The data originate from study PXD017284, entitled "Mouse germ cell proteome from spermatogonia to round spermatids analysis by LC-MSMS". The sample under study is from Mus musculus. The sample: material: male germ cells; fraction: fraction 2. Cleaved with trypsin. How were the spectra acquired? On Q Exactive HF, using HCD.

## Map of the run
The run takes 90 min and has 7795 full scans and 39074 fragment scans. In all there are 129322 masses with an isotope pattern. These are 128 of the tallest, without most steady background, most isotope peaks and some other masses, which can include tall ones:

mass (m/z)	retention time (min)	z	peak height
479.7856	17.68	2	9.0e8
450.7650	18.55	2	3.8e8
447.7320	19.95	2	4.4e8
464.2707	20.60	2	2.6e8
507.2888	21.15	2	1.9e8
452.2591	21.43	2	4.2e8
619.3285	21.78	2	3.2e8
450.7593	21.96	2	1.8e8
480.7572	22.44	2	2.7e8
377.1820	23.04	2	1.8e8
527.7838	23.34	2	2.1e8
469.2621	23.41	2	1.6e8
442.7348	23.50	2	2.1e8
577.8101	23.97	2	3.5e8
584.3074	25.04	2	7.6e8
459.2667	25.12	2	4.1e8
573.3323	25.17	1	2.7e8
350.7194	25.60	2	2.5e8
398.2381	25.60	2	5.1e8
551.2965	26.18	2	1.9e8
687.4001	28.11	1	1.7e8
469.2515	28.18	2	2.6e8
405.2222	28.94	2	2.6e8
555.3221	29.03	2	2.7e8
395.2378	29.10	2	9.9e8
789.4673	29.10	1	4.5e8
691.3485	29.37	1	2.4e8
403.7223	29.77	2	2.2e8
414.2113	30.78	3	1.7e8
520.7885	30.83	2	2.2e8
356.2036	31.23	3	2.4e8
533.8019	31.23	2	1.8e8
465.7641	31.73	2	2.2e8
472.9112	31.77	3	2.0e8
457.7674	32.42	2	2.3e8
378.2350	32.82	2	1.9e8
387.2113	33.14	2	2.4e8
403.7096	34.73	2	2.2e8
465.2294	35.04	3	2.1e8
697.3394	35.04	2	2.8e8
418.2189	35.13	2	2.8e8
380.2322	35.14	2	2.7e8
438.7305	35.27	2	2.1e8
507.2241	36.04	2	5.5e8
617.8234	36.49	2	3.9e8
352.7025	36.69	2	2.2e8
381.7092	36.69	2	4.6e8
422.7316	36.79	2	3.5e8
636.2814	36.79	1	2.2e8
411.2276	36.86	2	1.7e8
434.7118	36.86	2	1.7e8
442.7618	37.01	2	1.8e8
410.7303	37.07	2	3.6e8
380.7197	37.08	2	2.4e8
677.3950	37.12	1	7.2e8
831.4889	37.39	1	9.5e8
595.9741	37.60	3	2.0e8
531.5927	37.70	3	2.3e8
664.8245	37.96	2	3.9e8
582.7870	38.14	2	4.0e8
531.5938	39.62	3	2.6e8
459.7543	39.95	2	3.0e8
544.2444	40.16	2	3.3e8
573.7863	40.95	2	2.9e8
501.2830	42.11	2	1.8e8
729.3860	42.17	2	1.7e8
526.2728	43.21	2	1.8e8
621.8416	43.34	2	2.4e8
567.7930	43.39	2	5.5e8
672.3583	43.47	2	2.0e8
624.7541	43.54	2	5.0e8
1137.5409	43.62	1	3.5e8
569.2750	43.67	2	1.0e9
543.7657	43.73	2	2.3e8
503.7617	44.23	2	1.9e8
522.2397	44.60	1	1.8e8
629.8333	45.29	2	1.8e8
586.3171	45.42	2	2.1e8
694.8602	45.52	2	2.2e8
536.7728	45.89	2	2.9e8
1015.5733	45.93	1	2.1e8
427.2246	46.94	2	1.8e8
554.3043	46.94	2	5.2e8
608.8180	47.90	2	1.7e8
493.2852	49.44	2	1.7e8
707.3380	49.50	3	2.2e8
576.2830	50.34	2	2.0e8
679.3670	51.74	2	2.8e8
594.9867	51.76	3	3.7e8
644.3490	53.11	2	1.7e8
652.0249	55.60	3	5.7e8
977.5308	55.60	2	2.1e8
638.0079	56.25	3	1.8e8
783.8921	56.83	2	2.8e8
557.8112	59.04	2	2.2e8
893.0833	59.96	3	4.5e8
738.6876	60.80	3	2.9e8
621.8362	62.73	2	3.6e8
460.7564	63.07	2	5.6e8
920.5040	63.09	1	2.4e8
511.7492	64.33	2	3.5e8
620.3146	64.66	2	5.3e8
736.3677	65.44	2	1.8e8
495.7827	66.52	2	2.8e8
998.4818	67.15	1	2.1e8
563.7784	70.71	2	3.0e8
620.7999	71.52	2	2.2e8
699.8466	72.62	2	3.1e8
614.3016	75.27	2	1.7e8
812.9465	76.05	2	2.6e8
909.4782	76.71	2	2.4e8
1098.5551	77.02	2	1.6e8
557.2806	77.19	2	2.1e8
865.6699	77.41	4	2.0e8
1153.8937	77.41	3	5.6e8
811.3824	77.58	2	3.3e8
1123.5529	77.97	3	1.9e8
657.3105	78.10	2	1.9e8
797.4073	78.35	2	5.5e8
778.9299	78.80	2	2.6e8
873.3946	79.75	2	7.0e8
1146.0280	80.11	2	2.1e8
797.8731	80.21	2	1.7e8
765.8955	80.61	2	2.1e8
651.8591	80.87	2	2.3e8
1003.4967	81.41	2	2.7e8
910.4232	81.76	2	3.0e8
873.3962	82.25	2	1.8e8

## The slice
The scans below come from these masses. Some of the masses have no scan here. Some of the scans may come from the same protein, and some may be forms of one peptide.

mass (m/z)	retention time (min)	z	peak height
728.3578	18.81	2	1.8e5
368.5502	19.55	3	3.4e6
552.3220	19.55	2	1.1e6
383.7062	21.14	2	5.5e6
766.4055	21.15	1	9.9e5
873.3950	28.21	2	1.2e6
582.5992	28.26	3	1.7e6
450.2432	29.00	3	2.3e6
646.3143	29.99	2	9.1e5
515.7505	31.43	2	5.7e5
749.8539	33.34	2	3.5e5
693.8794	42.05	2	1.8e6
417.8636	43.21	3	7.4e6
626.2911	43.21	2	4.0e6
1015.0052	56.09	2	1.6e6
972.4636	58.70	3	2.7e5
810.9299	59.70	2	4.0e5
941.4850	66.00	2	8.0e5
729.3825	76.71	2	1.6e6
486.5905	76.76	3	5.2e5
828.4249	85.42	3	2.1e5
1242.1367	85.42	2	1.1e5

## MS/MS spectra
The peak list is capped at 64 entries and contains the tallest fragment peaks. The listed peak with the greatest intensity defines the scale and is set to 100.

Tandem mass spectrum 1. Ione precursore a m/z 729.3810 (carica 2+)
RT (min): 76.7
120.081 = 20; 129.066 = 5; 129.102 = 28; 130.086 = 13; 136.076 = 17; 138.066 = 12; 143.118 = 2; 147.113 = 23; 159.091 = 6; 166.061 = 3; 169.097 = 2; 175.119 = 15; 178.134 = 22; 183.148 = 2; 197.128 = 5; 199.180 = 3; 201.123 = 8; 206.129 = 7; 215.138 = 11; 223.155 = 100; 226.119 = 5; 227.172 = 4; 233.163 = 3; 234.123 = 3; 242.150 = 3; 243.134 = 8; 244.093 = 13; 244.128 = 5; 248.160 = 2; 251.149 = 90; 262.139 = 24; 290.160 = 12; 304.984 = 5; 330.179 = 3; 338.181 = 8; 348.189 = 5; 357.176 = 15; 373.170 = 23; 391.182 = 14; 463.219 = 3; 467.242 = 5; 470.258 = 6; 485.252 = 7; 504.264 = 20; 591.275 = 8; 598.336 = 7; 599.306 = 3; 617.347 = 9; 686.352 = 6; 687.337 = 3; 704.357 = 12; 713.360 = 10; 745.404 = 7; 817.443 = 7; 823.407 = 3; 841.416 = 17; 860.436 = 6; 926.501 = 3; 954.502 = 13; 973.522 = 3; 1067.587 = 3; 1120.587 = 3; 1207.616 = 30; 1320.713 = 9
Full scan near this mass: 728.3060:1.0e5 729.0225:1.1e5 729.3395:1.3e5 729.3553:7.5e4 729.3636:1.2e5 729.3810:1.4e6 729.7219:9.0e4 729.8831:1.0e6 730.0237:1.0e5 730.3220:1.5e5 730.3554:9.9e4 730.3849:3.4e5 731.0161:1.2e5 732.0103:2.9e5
Identified fragments:
| m/z | ion |
|---|---|
| 120.081 | immonium F |
| 129.102 | y1-H2O |
| 130.086 | y1-NH3 |
| 147.113 | y1 |
| 201.123 | internal-LS |
| 215.138 | internal-IE-CO |
| 223.155 | a2 |
| 242.150 | internal-QL |
| 243.134 | internal-IE |
| 244.093 | internal-DQ |
| 244.128 | y2-H2O |
| 251.149 | b2 |
| 262.139 | y2 |
| 330.179 | internal-LSF-H2O |
| 338.181 | b3 |
| 348.189 | internal-LSF |
| 357.176 | internal-IDQ |
| 373.170 | y3-H2O |
| 391.182 | y3 |
| 463.219 | internal-SFID |
| 467.242 | b4-H2O |
| 470.258 | internal-IDQL |
| 485.252 | b4 |
| 504.264 | y4 |
| 598.336 | b5 |
| 617.347 | y5 |
| 713.360 | b6 |
| 745.404 | y6 |
| 823.407 | b7-H2O |
| 841.416 | b7 |
| 860.436 | y7 |
| 926.501 | a8 |
| 954.502 | b8 |
| 973.522 | y8 |
| 1067.587 | b9 |
| 1120.587 | y9 |
| 1207.616 | y10 |
| 1320.713 | y11 |
Call: HLSFIDQLIEDK
Est. probability: 99%
Runners-up: none
Source protein: Centrosomal protein of 131 kDa (Cep131, Q62036)

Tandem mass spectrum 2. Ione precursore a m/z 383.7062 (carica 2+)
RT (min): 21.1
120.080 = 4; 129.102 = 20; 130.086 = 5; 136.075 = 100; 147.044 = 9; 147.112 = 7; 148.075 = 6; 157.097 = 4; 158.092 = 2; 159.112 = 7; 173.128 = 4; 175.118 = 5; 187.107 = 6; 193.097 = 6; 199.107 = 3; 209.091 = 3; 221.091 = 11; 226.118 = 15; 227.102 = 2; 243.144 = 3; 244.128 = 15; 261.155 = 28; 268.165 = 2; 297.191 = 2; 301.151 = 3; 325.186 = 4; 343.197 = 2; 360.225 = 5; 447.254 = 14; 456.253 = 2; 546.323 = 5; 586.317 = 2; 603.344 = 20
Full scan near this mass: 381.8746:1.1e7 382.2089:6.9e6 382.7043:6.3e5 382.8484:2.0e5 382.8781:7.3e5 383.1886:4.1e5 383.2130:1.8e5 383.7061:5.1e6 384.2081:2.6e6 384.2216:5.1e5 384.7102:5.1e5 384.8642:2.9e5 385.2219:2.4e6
Identified fragments:
| m/z | ion |
|---|---|
| 129.102 | y1-H2O |
| 130.086 | y1-NH3 |
| 136.075 | immonium Y |
| 147.112 | y1 |
| 157.097 | internal-GV |
| 159.112 | internal-VS-CO |
| 187.107 | internal-VS |
| 193.097 | a2 |
| 221.091 | b2 |
| 243.144 | y2-H2O |
| 244.128 | y2-NH3 |
| 261.155 | y2 |
| 301.151 | internal-SVN |
| 343.197 | y3-NH3 |
| 360.225 | y3 |
| 447.254 | y4 |
| 546.323 | y5 |
| 586.317 | y6-NH3 |
| 603.344 | y6 |
Call: YGVSVNK
Est. probability: 99%
Runners-up: none
Source protein: X-linked lymphocyte-regulated 4C (Xlr4c, Q3TKR2)

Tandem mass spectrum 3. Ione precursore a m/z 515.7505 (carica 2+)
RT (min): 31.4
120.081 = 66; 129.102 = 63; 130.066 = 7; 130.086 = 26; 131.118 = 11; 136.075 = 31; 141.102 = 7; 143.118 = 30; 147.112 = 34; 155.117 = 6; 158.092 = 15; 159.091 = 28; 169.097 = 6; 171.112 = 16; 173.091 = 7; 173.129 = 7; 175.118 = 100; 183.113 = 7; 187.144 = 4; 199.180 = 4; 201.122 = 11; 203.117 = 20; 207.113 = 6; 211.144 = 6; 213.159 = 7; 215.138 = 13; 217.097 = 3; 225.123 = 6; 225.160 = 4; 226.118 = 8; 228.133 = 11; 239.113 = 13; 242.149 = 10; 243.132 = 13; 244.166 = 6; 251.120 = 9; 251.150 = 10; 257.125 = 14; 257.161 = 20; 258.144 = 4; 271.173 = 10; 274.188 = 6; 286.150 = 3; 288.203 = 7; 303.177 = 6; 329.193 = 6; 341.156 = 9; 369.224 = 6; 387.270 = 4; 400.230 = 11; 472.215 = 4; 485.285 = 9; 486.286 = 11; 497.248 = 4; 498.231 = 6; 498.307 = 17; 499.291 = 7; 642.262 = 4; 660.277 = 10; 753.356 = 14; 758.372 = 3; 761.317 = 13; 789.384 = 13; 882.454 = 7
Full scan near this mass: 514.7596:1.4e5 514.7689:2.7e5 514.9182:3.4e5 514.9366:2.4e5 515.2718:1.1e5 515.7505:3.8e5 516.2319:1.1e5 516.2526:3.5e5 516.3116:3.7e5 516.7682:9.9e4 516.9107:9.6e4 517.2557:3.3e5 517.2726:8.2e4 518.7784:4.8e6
Identified fragments:
| m/z | ion |
|---|---|
| 143.118 | a2 |
| 171.112 | b2 |
| 239.113 | y2-H2O |
| 257.125 | y2 |
| 472.215 | y4 |
| 642.262 | y6-H2O |
| 660.277 | y6 |
Call: GLVTGMSQHT
Est. probability: 90%
Runners-up: none
Source protein: Exocyst complex component 6 (Exoc6, Q8R313)

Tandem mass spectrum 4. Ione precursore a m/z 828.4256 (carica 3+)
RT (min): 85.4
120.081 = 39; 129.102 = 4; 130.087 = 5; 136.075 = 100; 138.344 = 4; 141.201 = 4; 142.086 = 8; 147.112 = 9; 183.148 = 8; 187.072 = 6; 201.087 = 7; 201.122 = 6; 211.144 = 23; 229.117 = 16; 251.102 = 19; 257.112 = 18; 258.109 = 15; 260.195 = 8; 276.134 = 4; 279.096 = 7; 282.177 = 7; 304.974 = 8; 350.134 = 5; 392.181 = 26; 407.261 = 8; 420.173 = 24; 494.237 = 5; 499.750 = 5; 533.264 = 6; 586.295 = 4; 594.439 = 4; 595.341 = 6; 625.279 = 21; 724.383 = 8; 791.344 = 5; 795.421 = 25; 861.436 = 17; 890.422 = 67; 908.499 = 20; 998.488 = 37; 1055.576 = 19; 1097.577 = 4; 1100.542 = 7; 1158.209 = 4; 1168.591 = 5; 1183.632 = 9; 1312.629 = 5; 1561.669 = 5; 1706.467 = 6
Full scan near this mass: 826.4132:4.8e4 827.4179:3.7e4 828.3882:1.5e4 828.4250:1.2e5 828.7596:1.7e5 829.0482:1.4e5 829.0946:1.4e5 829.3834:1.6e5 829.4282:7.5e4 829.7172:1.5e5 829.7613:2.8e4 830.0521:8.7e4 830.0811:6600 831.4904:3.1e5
Identified fragments:
| m/z | ion |
|---|---|
| 120.081 | immonium F |
| 129.102 | y1-H2O |
| 130.087 | y1-NH3 |
| 147.112 | y1 |
| 258.109 | internal-AEG |
| 260.195 | y2 |
| 276.134 | internal-GAF |
| 282.177 | internal-APL |
| 407.261 | y3 |
| 595.341 | y5 |
| 625.279 | b6 |
| 724.383 | y6 |
| 795.421 | y7 |
| 890.422 | b9 |
| 908.499 | y8 |
| 1055.576 | y9 |
| 1100.542 | b11 |
| 1183.632 | y11 |
Call: VPSEPDPPAPLAEGAFLAETSFLK
Est. probability: 99%
Runners-up: none
Source protein: Zinc finger protein 687 (Znf687, Q9D2D7)

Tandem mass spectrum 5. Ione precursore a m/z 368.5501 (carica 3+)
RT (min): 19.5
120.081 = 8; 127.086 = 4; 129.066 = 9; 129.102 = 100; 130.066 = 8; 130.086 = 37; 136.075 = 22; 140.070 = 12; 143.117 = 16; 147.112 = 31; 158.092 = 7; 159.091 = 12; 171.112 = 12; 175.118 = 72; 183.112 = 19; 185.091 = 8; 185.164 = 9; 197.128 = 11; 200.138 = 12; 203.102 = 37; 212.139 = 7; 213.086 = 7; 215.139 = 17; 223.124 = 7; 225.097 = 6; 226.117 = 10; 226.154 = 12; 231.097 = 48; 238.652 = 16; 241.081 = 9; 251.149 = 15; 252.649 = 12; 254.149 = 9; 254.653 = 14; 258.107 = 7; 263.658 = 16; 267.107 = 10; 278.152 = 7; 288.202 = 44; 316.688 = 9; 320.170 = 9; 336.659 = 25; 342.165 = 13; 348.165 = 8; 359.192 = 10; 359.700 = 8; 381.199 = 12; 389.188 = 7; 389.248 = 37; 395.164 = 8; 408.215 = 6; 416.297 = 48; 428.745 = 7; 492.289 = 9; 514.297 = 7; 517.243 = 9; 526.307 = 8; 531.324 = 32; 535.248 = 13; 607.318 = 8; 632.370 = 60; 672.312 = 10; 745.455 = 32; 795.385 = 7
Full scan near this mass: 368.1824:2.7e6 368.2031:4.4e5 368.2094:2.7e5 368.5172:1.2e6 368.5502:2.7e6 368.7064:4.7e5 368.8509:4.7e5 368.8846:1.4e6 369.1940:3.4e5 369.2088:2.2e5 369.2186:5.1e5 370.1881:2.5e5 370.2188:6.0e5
Identified fragments:
| m/z | ion |
|---|---|
| 158.092 | y1-NH3 |
| 175.118 | y1 |
| 200.138 | y3-NH3^2 |
| 212.139 | b2-H2O |
| 288.202 | y2 |
| 316.688 | y5^2 |
| 342.165 | b3-NH3 |
| 359.192 | b3 |
| 416.297 | y3 |
| 428.745 | y7-H2O^2 |
| 514.297 | y4-NH3 |
| 531.324 | y4 |
| 632.370 | y5 |
| 745.455 | y6 |
Call: KTEITDKLR
Est. probability: 99%
Runners-up: none
Source protein: RuvB-like 1 (Ruvbl1, P60122)

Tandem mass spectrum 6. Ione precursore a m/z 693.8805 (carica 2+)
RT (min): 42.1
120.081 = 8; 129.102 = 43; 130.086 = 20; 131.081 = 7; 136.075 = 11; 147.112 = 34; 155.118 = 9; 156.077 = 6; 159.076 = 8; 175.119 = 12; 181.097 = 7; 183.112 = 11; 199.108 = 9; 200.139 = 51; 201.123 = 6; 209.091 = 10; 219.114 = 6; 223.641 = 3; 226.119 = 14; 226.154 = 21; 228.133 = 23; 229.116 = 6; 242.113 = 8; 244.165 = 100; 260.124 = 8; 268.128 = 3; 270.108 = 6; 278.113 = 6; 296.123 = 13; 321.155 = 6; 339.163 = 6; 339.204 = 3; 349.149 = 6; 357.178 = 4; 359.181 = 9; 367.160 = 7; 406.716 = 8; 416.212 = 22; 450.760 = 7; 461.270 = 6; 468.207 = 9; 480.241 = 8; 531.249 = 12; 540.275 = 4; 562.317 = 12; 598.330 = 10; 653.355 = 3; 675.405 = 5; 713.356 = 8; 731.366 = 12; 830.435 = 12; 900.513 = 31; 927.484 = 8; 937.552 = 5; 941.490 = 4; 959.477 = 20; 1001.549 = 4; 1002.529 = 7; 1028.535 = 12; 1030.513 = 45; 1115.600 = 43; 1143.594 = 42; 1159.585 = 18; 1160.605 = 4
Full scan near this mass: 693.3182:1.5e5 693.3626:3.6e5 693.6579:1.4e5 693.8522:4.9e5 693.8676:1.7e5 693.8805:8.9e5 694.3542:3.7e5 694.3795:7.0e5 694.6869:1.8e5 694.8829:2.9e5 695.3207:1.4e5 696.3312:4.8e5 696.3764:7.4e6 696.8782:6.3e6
Identified fragments:
| m/z | ion |
|---|---|
| 129.102 | y1-H2O |
| 130.086 | y1-NH3 |
| 147.112 | y1 |
| 226.154 | y2-H2O |
| 242.113 | internal-GTT-H2O |
| 244.165 | y2 |
| 260.124 | internal-GTT |
| 357.178 | b7-H2O^2 |
| 406.716 | b8-H2O^2 |
| 480.241 | b9^2 |
| 531.249 | b5 |
| 713.356 | b7-H2O |
| 731.366 | b7 |
| 830.435 | b8 |
| 959.477 | b9 |
| 1030.513 | b10 |
| 1115.600 | a11 |
| 1143.594 | b11 |
Call: RGTTDLSVEALPK
Est. probability: 99%
Runners-up: none
Source protein: ESF1 homolog (Esf1, Q3V1V3)
Probable co-eluting peptide: NLMTSEIHNTVK (2+), giving b2 228.133, y4 461.270, y5 598.330, y8 927.484, y9 1028.535

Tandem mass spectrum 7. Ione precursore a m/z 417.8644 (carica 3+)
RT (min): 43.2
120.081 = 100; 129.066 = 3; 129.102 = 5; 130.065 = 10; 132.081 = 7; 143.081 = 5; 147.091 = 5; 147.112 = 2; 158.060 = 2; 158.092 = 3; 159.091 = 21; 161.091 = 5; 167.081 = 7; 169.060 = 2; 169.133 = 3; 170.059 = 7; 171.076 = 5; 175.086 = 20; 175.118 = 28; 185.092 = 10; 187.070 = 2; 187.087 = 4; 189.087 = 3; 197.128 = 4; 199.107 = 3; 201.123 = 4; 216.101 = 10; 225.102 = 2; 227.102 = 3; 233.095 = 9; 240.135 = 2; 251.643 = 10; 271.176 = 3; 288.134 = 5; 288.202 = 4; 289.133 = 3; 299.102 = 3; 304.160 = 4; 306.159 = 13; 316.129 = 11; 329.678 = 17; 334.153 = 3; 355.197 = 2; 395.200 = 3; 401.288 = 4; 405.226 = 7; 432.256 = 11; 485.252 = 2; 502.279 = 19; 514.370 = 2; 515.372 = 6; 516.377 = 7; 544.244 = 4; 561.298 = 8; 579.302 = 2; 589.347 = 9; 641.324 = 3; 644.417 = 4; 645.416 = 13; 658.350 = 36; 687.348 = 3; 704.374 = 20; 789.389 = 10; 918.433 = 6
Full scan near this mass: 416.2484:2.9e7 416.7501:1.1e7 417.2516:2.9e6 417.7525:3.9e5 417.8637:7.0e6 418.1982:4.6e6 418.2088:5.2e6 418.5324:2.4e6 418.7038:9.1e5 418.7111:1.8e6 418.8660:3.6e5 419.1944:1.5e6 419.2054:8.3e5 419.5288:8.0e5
Identified fragments:
| m/z | ion |
|---|---|
| 120.081 | immonium F |
| 158.092 | y1-NH3 |
| 159.091 | immonium W |
| 175.118 | y1 |
| 199.107 | internal-PE-CO |
| 227.102 | internal-PE |
| 288.134 | internal-WE-CO |
| 304.160 | y2 |
| 306.159 | a2 |
| 316.129 | internal-WE |
| 329.678 | y5^2 |
| 334.153 | b2 |
| 355.197 | internal-PEK |
| 395.200 | y6^2 |
| 432.256 | y3 |
| 544.244 | y8-NH3^2 |
| 561.298 | y4 |
| 641.324 | y5-NH3 |
| 658.350 | y5 |
| 789.389 | y6 |
| 918.433 | y7 |
Call: FWEMPEKER
Est. probability: 99%
Runners-up: none
Source protein: ESF1 homolog (Esf1, Q3V1V3)

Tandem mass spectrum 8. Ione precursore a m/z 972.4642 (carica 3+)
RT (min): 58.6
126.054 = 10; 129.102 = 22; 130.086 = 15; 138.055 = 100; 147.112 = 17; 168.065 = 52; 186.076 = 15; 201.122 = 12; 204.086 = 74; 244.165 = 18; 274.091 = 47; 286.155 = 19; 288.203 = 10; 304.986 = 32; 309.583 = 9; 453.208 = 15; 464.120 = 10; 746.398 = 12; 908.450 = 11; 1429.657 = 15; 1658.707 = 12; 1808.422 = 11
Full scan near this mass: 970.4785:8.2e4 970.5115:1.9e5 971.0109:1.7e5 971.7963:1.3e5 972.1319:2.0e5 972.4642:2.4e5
Identified fragments: nothing assigned
Call: no peptide assigned

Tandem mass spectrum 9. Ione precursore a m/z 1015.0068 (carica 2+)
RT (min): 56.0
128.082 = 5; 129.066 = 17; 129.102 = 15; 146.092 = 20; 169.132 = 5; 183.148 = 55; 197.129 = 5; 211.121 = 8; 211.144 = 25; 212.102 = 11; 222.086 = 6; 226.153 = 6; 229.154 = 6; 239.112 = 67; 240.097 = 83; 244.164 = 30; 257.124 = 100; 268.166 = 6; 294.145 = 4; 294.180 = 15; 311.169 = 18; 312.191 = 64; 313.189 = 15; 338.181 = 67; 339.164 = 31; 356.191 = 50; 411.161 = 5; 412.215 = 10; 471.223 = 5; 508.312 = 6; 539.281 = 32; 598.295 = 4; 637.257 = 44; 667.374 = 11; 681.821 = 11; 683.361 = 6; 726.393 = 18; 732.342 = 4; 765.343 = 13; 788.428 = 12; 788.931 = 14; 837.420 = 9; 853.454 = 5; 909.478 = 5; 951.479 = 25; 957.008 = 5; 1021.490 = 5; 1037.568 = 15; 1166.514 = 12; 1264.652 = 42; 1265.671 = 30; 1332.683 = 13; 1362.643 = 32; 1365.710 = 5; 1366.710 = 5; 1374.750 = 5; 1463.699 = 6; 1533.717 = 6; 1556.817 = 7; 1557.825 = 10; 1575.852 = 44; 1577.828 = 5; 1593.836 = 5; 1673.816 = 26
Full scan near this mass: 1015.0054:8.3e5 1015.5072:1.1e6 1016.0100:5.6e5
Identified fragments: nothing assigned
Call: unassigned

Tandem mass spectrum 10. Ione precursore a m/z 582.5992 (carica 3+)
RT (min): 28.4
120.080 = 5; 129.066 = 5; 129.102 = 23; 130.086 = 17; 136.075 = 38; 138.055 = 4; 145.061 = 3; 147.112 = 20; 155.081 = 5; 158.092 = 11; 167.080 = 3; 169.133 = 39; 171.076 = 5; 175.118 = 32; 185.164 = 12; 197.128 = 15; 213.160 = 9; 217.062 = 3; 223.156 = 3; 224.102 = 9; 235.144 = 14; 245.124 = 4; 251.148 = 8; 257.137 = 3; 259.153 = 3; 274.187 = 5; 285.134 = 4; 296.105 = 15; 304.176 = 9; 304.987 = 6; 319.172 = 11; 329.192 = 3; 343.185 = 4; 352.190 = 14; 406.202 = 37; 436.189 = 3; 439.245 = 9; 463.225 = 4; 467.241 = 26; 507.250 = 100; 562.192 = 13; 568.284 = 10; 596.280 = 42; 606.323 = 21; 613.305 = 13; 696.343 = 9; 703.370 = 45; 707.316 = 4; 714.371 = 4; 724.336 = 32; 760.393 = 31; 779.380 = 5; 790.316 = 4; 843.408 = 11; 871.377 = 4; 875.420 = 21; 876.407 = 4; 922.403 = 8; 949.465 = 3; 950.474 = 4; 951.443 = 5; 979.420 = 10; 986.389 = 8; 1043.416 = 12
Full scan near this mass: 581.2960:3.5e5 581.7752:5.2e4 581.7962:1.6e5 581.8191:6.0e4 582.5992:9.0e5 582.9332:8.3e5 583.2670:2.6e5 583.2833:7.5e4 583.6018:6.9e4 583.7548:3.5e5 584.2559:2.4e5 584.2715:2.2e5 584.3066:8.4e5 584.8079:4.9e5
Identified fragments:
| m/z | ion |
|---|---|
| 120.080 | immonium F |
| 136.075 | immonium Y |
| 145.061 | internal-SG |
| 155.081 | internal-GP |
| 158.092 | y1-NH3 |
| 169.133 | internal-PV-CO |
| 175.118 | y1 |
| 197.128 | internal-PV |
| 245.124 | y2-NH3 |
| 304.176 | b2 |
| 319.172 | y3 |
| 343.185 | y7-H2O^2 |
| 352.190 | y7^2 |
| 406.202 | y4 |
| 436.189 | b6^2 |
| 439.245 | a3 |
| 467.241 | b3 |
| 507.250 | y5 |
| 568.284 | a4 |
| 596.280 | b4 |
| 606.323 | y6 |
| 696.343 | a5 |
| 703.370 | y7 |
| 707.316 | b5-NH3 |
| 724.336 | b5 |
| 760.393 | y8 |
| 871.377 | b6 |
| 875.420 | y9 |
| 922.403 | b7-CH4SO |
| 979.420 | b8-CH4SO |
| 986.389 | b7 |
| 1043.416 | b8 |
Call: RFYEQM[Oxidation]N[Deamidated]GPVTSGSR
Est. probability: 99%
Runners-up: none
Source protein: Elongation factor 1-delta (Eef1d, P57776)

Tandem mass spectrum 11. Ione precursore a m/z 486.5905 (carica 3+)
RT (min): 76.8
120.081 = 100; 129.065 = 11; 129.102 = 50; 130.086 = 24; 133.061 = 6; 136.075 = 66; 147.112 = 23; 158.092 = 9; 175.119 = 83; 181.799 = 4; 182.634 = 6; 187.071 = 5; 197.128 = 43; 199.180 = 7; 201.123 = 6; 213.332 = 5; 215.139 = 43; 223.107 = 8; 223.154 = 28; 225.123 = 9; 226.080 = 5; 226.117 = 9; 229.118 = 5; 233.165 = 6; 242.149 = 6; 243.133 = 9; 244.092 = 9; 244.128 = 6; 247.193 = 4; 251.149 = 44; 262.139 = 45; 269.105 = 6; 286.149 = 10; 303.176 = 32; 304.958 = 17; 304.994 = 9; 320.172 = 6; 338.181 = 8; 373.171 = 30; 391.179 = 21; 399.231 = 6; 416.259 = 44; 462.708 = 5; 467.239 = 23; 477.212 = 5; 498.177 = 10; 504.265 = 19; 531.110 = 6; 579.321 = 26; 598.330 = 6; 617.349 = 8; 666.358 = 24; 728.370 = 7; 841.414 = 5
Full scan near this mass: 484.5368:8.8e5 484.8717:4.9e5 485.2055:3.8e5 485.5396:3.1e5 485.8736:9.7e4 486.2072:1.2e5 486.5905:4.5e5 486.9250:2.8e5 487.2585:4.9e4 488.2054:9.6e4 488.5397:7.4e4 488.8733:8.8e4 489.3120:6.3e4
The same neutral mass as scan 1, in a different charge state and at about the same time. The peaks in common include scan 1's b3, b5, b7, y1, y2, y3, y4 and y5.
Identified fragments:
| m/z | ion |
|---|---|
| 120.081 | immonium F |
| 129.102 | y1-H2O |
| 130.086 | y1-NH3 |
| 147.112 | y1 |
| 201.123 | internal-LS |
| 215.139 | internal-IE-CO |
| 223.154 | a2 |
| 225.123 | internal-IE-H2O |
| 229.118 | internal-ID |
| 242.149 | internal-QL |
| 243.133 | internal-IE |
| 244.092 | internal-DQ |
| 244.128 | y2-H2O |
| 251.149 | b2 |
| 262.139 | y2 |
| 320.172 | b3-H2O |
| 338.181 | b3 |
| 373.171 | y3-H2O |
| 391.179 | y3 |
| 467.239 | b4-H2O |
| 504.265 | y4 |
| 598.330 | b5 |
| 617.349 | y5 |
| 841.414 | b7 |
Call: HLSFIDQLIEDK
Est. probability: 99%
Runners-up: none
Source protein: Centrosomal protein of 131 kDa (Cep131, Q62036)

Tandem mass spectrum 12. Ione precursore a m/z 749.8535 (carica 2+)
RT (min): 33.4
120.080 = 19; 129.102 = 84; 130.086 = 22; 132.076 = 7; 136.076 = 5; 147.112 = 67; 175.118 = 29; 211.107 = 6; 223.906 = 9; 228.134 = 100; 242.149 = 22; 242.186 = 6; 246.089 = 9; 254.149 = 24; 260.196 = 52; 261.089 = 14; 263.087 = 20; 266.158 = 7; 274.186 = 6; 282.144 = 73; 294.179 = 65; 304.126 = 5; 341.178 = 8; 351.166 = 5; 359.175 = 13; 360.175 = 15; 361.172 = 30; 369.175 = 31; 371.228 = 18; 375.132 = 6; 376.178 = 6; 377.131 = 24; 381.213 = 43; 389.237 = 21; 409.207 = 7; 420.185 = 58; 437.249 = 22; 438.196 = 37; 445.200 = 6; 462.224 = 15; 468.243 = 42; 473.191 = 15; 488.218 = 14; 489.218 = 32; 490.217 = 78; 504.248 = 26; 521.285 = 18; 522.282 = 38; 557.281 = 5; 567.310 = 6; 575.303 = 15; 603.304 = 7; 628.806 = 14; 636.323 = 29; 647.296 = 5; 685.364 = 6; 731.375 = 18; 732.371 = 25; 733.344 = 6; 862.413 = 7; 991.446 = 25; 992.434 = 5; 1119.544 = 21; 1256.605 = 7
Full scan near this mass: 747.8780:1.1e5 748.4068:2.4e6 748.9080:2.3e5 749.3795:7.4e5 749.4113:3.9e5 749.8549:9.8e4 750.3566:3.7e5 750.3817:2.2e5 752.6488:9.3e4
Identified fragments:
| m/z | ion |
|---|---|
| 120.080 | immonium F |
| 136.076 | immonium Y |
| 175.118 | y1 |
| 274.186 | y2 |
| 437.249 | y3 |
| 628.806 | y9^2 |
| 862.413 | y6 |
| 991.446 | y7 |
| 1119.544 | y8 |
| 1256.605 | y9 |
Call: NQHKEYFDYVR
Est. probability: 90%
Runners-up: none
Source protein: Phytanoyl-CoA hydroxylase-interacting protein-like (Phyhipl, Q8BGT8)

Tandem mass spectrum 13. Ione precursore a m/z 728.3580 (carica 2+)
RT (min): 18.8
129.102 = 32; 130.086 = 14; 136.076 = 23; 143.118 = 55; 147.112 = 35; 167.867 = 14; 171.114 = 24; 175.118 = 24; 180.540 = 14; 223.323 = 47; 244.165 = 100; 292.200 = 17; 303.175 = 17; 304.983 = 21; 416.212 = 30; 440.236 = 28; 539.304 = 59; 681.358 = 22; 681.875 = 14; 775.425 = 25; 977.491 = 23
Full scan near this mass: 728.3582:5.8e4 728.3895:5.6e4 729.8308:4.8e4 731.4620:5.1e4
Identified fragments:
| m/z | ion |
|---|---|
| 136.076 | immonium Y |
| 143.118 | a2 |
| 171.114 | b2 |
| 175.118 | y1 |
| 303.175 | y2 |
| 440.236 | y3 |
| 539.304 | y4 |
| 775.425 | y6 |
| 977.491 | y8 |
Call: AVSGYSDHVVHQR as its M+1 isotope
Est. probability: 99%
Runners-up: none
Source protein: Chromatin-remodeling ATPase INO80 (Ino80, Q6ZPV2)

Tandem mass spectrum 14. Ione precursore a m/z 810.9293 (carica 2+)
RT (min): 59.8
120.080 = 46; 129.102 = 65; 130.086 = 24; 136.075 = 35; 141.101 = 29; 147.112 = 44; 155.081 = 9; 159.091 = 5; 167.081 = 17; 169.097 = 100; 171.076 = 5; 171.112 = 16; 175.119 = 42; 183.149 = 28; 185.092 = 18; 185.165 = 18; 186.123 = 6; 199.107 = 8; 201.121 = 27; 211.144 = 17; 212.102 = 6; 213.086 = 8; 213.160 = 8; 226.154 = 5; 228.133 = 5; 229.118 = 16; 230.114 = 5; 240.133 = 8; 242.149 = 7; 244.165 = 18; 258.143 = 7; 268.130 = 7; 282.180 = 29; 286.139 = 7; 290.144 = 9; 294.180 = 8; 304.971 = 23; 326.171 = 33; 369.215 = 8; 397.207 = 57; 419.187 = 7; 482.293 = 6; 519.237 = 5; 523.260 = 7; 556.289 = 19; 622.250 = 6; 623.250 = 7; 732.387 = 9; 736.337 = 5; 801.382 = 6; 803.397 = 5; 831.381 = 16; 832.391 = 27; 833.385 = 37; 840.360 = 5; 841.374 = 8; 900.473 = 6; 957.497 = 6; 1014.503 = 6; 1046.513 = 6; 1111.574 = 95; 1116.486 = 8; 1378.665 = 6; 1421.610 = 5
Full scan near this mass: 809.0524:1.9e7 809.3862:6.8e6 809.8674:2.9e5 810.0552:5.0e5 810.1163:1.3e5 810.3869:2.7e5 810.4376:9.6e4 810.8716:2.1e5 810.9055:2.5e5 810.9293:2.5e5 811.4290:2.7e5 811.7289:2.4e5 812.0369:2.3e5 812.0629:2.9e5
Identified fragments:
| m/z | ion |
|---|---|
| 129.102 | y1-H2O |
| 130.086 | y1-NH3 |
| 147.112 | y1 |
| 201.121 | a2 |
| 212.102 | internal-PGG |
| 229.118 | b2 |
| 282.180 | internal-LPA |
| 326.171 | b3 |
| 369.215 | a4 |
| 397.207 | b4 |
| 556.289 | y13^2 |
| 732.387 | y8 |
| 900.473 | y10 |
| 957.497 | y11 |
| 1111.574 | y13 |
Call: DLPALPGGPAGGTGELAK
Est. probability: 99%
Runners-up: none
Source protein: Endonuclease G, mitochondrial (Endog, O08600)

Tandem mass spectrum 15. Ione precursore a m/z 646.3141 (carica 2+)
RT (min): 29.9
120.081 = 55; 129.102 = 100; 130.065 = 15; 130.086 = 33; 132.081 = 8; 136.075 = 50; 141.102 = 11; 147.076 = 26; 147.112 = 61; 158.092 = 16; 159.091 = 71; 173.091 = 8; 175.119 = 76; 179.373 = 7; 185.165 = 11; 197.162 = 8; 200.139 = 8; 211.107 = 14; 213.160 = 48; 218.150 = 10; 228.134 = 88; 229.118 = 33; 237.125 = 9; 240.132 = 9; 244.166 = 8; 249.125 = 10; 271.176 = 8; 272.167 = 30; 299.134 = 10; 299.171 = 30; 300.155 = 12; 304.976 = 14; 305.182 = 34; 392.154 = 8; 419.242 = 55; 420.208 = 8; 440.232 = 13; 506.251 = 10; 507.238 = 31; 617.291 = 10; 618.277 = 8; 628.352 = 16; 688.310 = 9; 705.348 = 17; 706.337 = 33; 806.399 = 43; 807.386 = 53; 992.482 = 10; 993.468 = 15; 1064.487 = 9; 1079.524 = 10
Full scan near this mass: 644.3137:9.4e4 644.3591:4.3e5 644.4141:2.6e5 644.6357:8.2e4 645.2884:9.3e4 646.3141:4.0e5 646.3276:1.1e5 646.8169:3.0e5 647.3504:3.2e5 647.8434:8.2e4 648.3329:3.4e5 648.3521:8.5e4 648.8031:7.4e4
Identified fragments:
| m/z | ion |
|---|---|
| 129.102 | y1-H2O |
| 130.086 | y1-NH3 |
| 147.112 | y1 |
| 159.091 | immonium W |
| 173.091 | internal-TA |
| 200.139 | a2 |
| 211.107 | b2-NH3 |
| 218.150 | y2 |
| 228.134 | b2 |
| 271.176 | a3 |
| 299.171 | b3 |
| 305.182 | y3 |
| 420.208 | y4 |
| 507.238 | y5 |
| 617.291 | y6-H2O |
| 618.277 | y6-NH3 |
| 706.337 | y7 |
| 807.386 | y8 |
| 993.468 | y9 |
| 1064.487 | y10 |
Call: INAWTAQSN[Deamidated]SAK
Est. probability: 99%
Runners-up: none
Source protein: Lactadherin (Mfge8, P21956)

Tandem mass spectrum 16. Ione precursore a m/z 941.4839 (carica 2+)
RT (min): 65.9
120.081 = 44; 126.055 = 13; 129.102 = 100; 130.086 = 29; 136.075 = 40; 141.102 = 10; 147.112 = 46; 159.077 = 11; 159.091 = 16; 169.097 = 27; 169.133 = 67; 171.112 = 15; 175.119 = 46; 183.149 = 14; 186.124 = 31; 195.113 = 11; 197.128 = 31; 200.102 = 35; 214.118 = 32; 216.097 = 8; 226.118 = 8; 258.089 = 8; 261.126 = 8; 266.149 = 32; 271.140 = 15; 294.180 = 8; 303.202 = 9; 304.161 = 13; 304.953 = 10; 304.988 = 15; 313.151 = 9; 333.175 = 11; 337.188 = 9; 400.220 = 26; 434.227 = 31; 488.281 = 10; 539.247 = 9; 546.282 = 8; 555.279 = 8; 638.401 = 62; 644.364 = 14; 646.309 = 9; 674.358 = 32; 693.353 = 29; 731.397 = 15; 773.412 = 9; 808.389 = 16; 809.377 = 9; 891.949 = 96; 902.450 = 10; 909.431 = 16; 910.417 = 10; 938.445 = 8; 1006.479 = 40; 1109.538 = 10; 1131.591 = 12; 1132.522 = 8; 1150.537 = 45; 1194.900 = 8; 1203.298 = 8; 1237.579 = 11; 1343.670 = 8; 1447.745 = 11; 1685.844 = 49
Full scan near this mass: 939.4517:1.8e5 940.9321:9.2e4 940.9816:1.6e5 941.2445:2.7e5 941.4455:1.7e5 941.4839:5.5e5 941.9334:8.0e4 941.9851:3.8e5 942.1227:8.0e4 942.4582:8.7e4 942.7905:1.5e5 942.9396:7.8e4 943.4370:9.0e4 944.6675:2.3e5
Identified fragments:
| m/z | ion |
|---|---|
| 129.102 | y1-H2O |
| 130.086 | y1-NH3 |
| 147.112 | y1 |
| 159.091 | immonium W |
| 169.133 | a2 |
| 197.128 | b2 |
| 294.180 | b3 |
| 303.202 | y3 |
| 313.151 | internal-PSQ |
| 488.281 | y5 |
| 539.247 | internal-PPSQE |
| 555.279 | internal-PSQEL |
| 674.358 | y6 |
| 891.949 | y16^2 |
| 1109.538 | b10 |
| 1685.844 | y15 |
Call: VPPSQELTQEVWGQGVK
Est. probability: 99%
Runners-up: none
Source protein: TATA box-binding protein-associated factor RNA polymerase I subunit C (Taf1c, Q6PDZ2)

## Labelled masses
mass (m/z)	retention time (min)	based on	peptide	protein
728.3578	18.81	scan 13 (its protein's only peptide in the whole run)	AVSGYSDHVVHQR as its M+1 isotope	Ino80 (rests on one peptide)
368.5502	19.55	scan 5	KTEITDKLR	Ruvbl1
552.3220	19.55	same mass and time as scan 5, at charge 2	KTEITDKLR	Ruvbl1
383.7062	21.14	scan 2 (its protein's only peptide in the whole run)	YGVSVNK	Xlr4c (rests on one peptide)
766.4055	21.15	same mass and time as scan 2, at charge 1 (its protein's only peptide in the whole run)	YGVSVNK	Xlr4c (rests on one peptide)
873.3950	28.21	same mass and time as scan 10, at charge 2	RFYEQM[Oxidation]N[Deamidated]GPVTSGSR	Eef1d
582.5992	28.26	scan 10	RFYEQM[Oxidation]N[Deamidated]GPVTSGSR	Eef1d
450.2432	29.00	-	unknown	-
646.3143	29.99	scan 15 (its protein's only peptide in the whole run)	INAWTAQSN[Deamidated]SAK	Mfge8 (rests on one peptide)
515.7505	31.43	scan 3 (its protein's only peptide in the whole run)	GLVTGMSQHT	Exoc6 (rests on one peptide)
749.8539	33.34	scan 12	NQHKEYFDYVR	Phyhipl
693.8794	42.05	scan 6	RGTTDLSVEALPK	Esf1
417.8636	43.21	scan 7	FWEMPEKER	Esf1
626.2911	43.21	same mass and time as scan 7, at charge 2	FWEMPEKER	Esf1
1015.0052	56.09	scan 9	unknown	-
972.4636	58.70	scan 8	unknown	-
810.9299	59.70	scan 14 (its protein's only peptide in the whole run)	DLPALPGGPAGGTGELAK	Endog (rests on one peptide)
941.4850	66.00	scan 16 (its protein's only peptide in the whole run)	VPPSQELTQEVWGQGVK	Taf1c (rests on one peptide)
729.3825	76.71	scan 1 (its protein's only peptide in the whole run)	HLSFIDQLIEDK	Cep131 (rests on one peptide)
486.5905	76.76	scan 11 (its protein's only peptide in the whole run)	HLSFIDQLIEDK	Cep131 (rests on one peptide)
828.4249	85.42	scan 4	VPSEPDPPAPLAEGAFLAETSFLK	Znf687
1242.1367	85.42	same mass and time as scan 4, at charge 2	VPSEPDPPAPLAEGAFLAETSFLK	Znf687

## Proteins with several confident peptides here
- Scans 6 and 7: 2 peptides of ESF1 homolog (Esf1, Q3V1V3). These scans cover residues 22-30 and 172-184 of its 845 residues.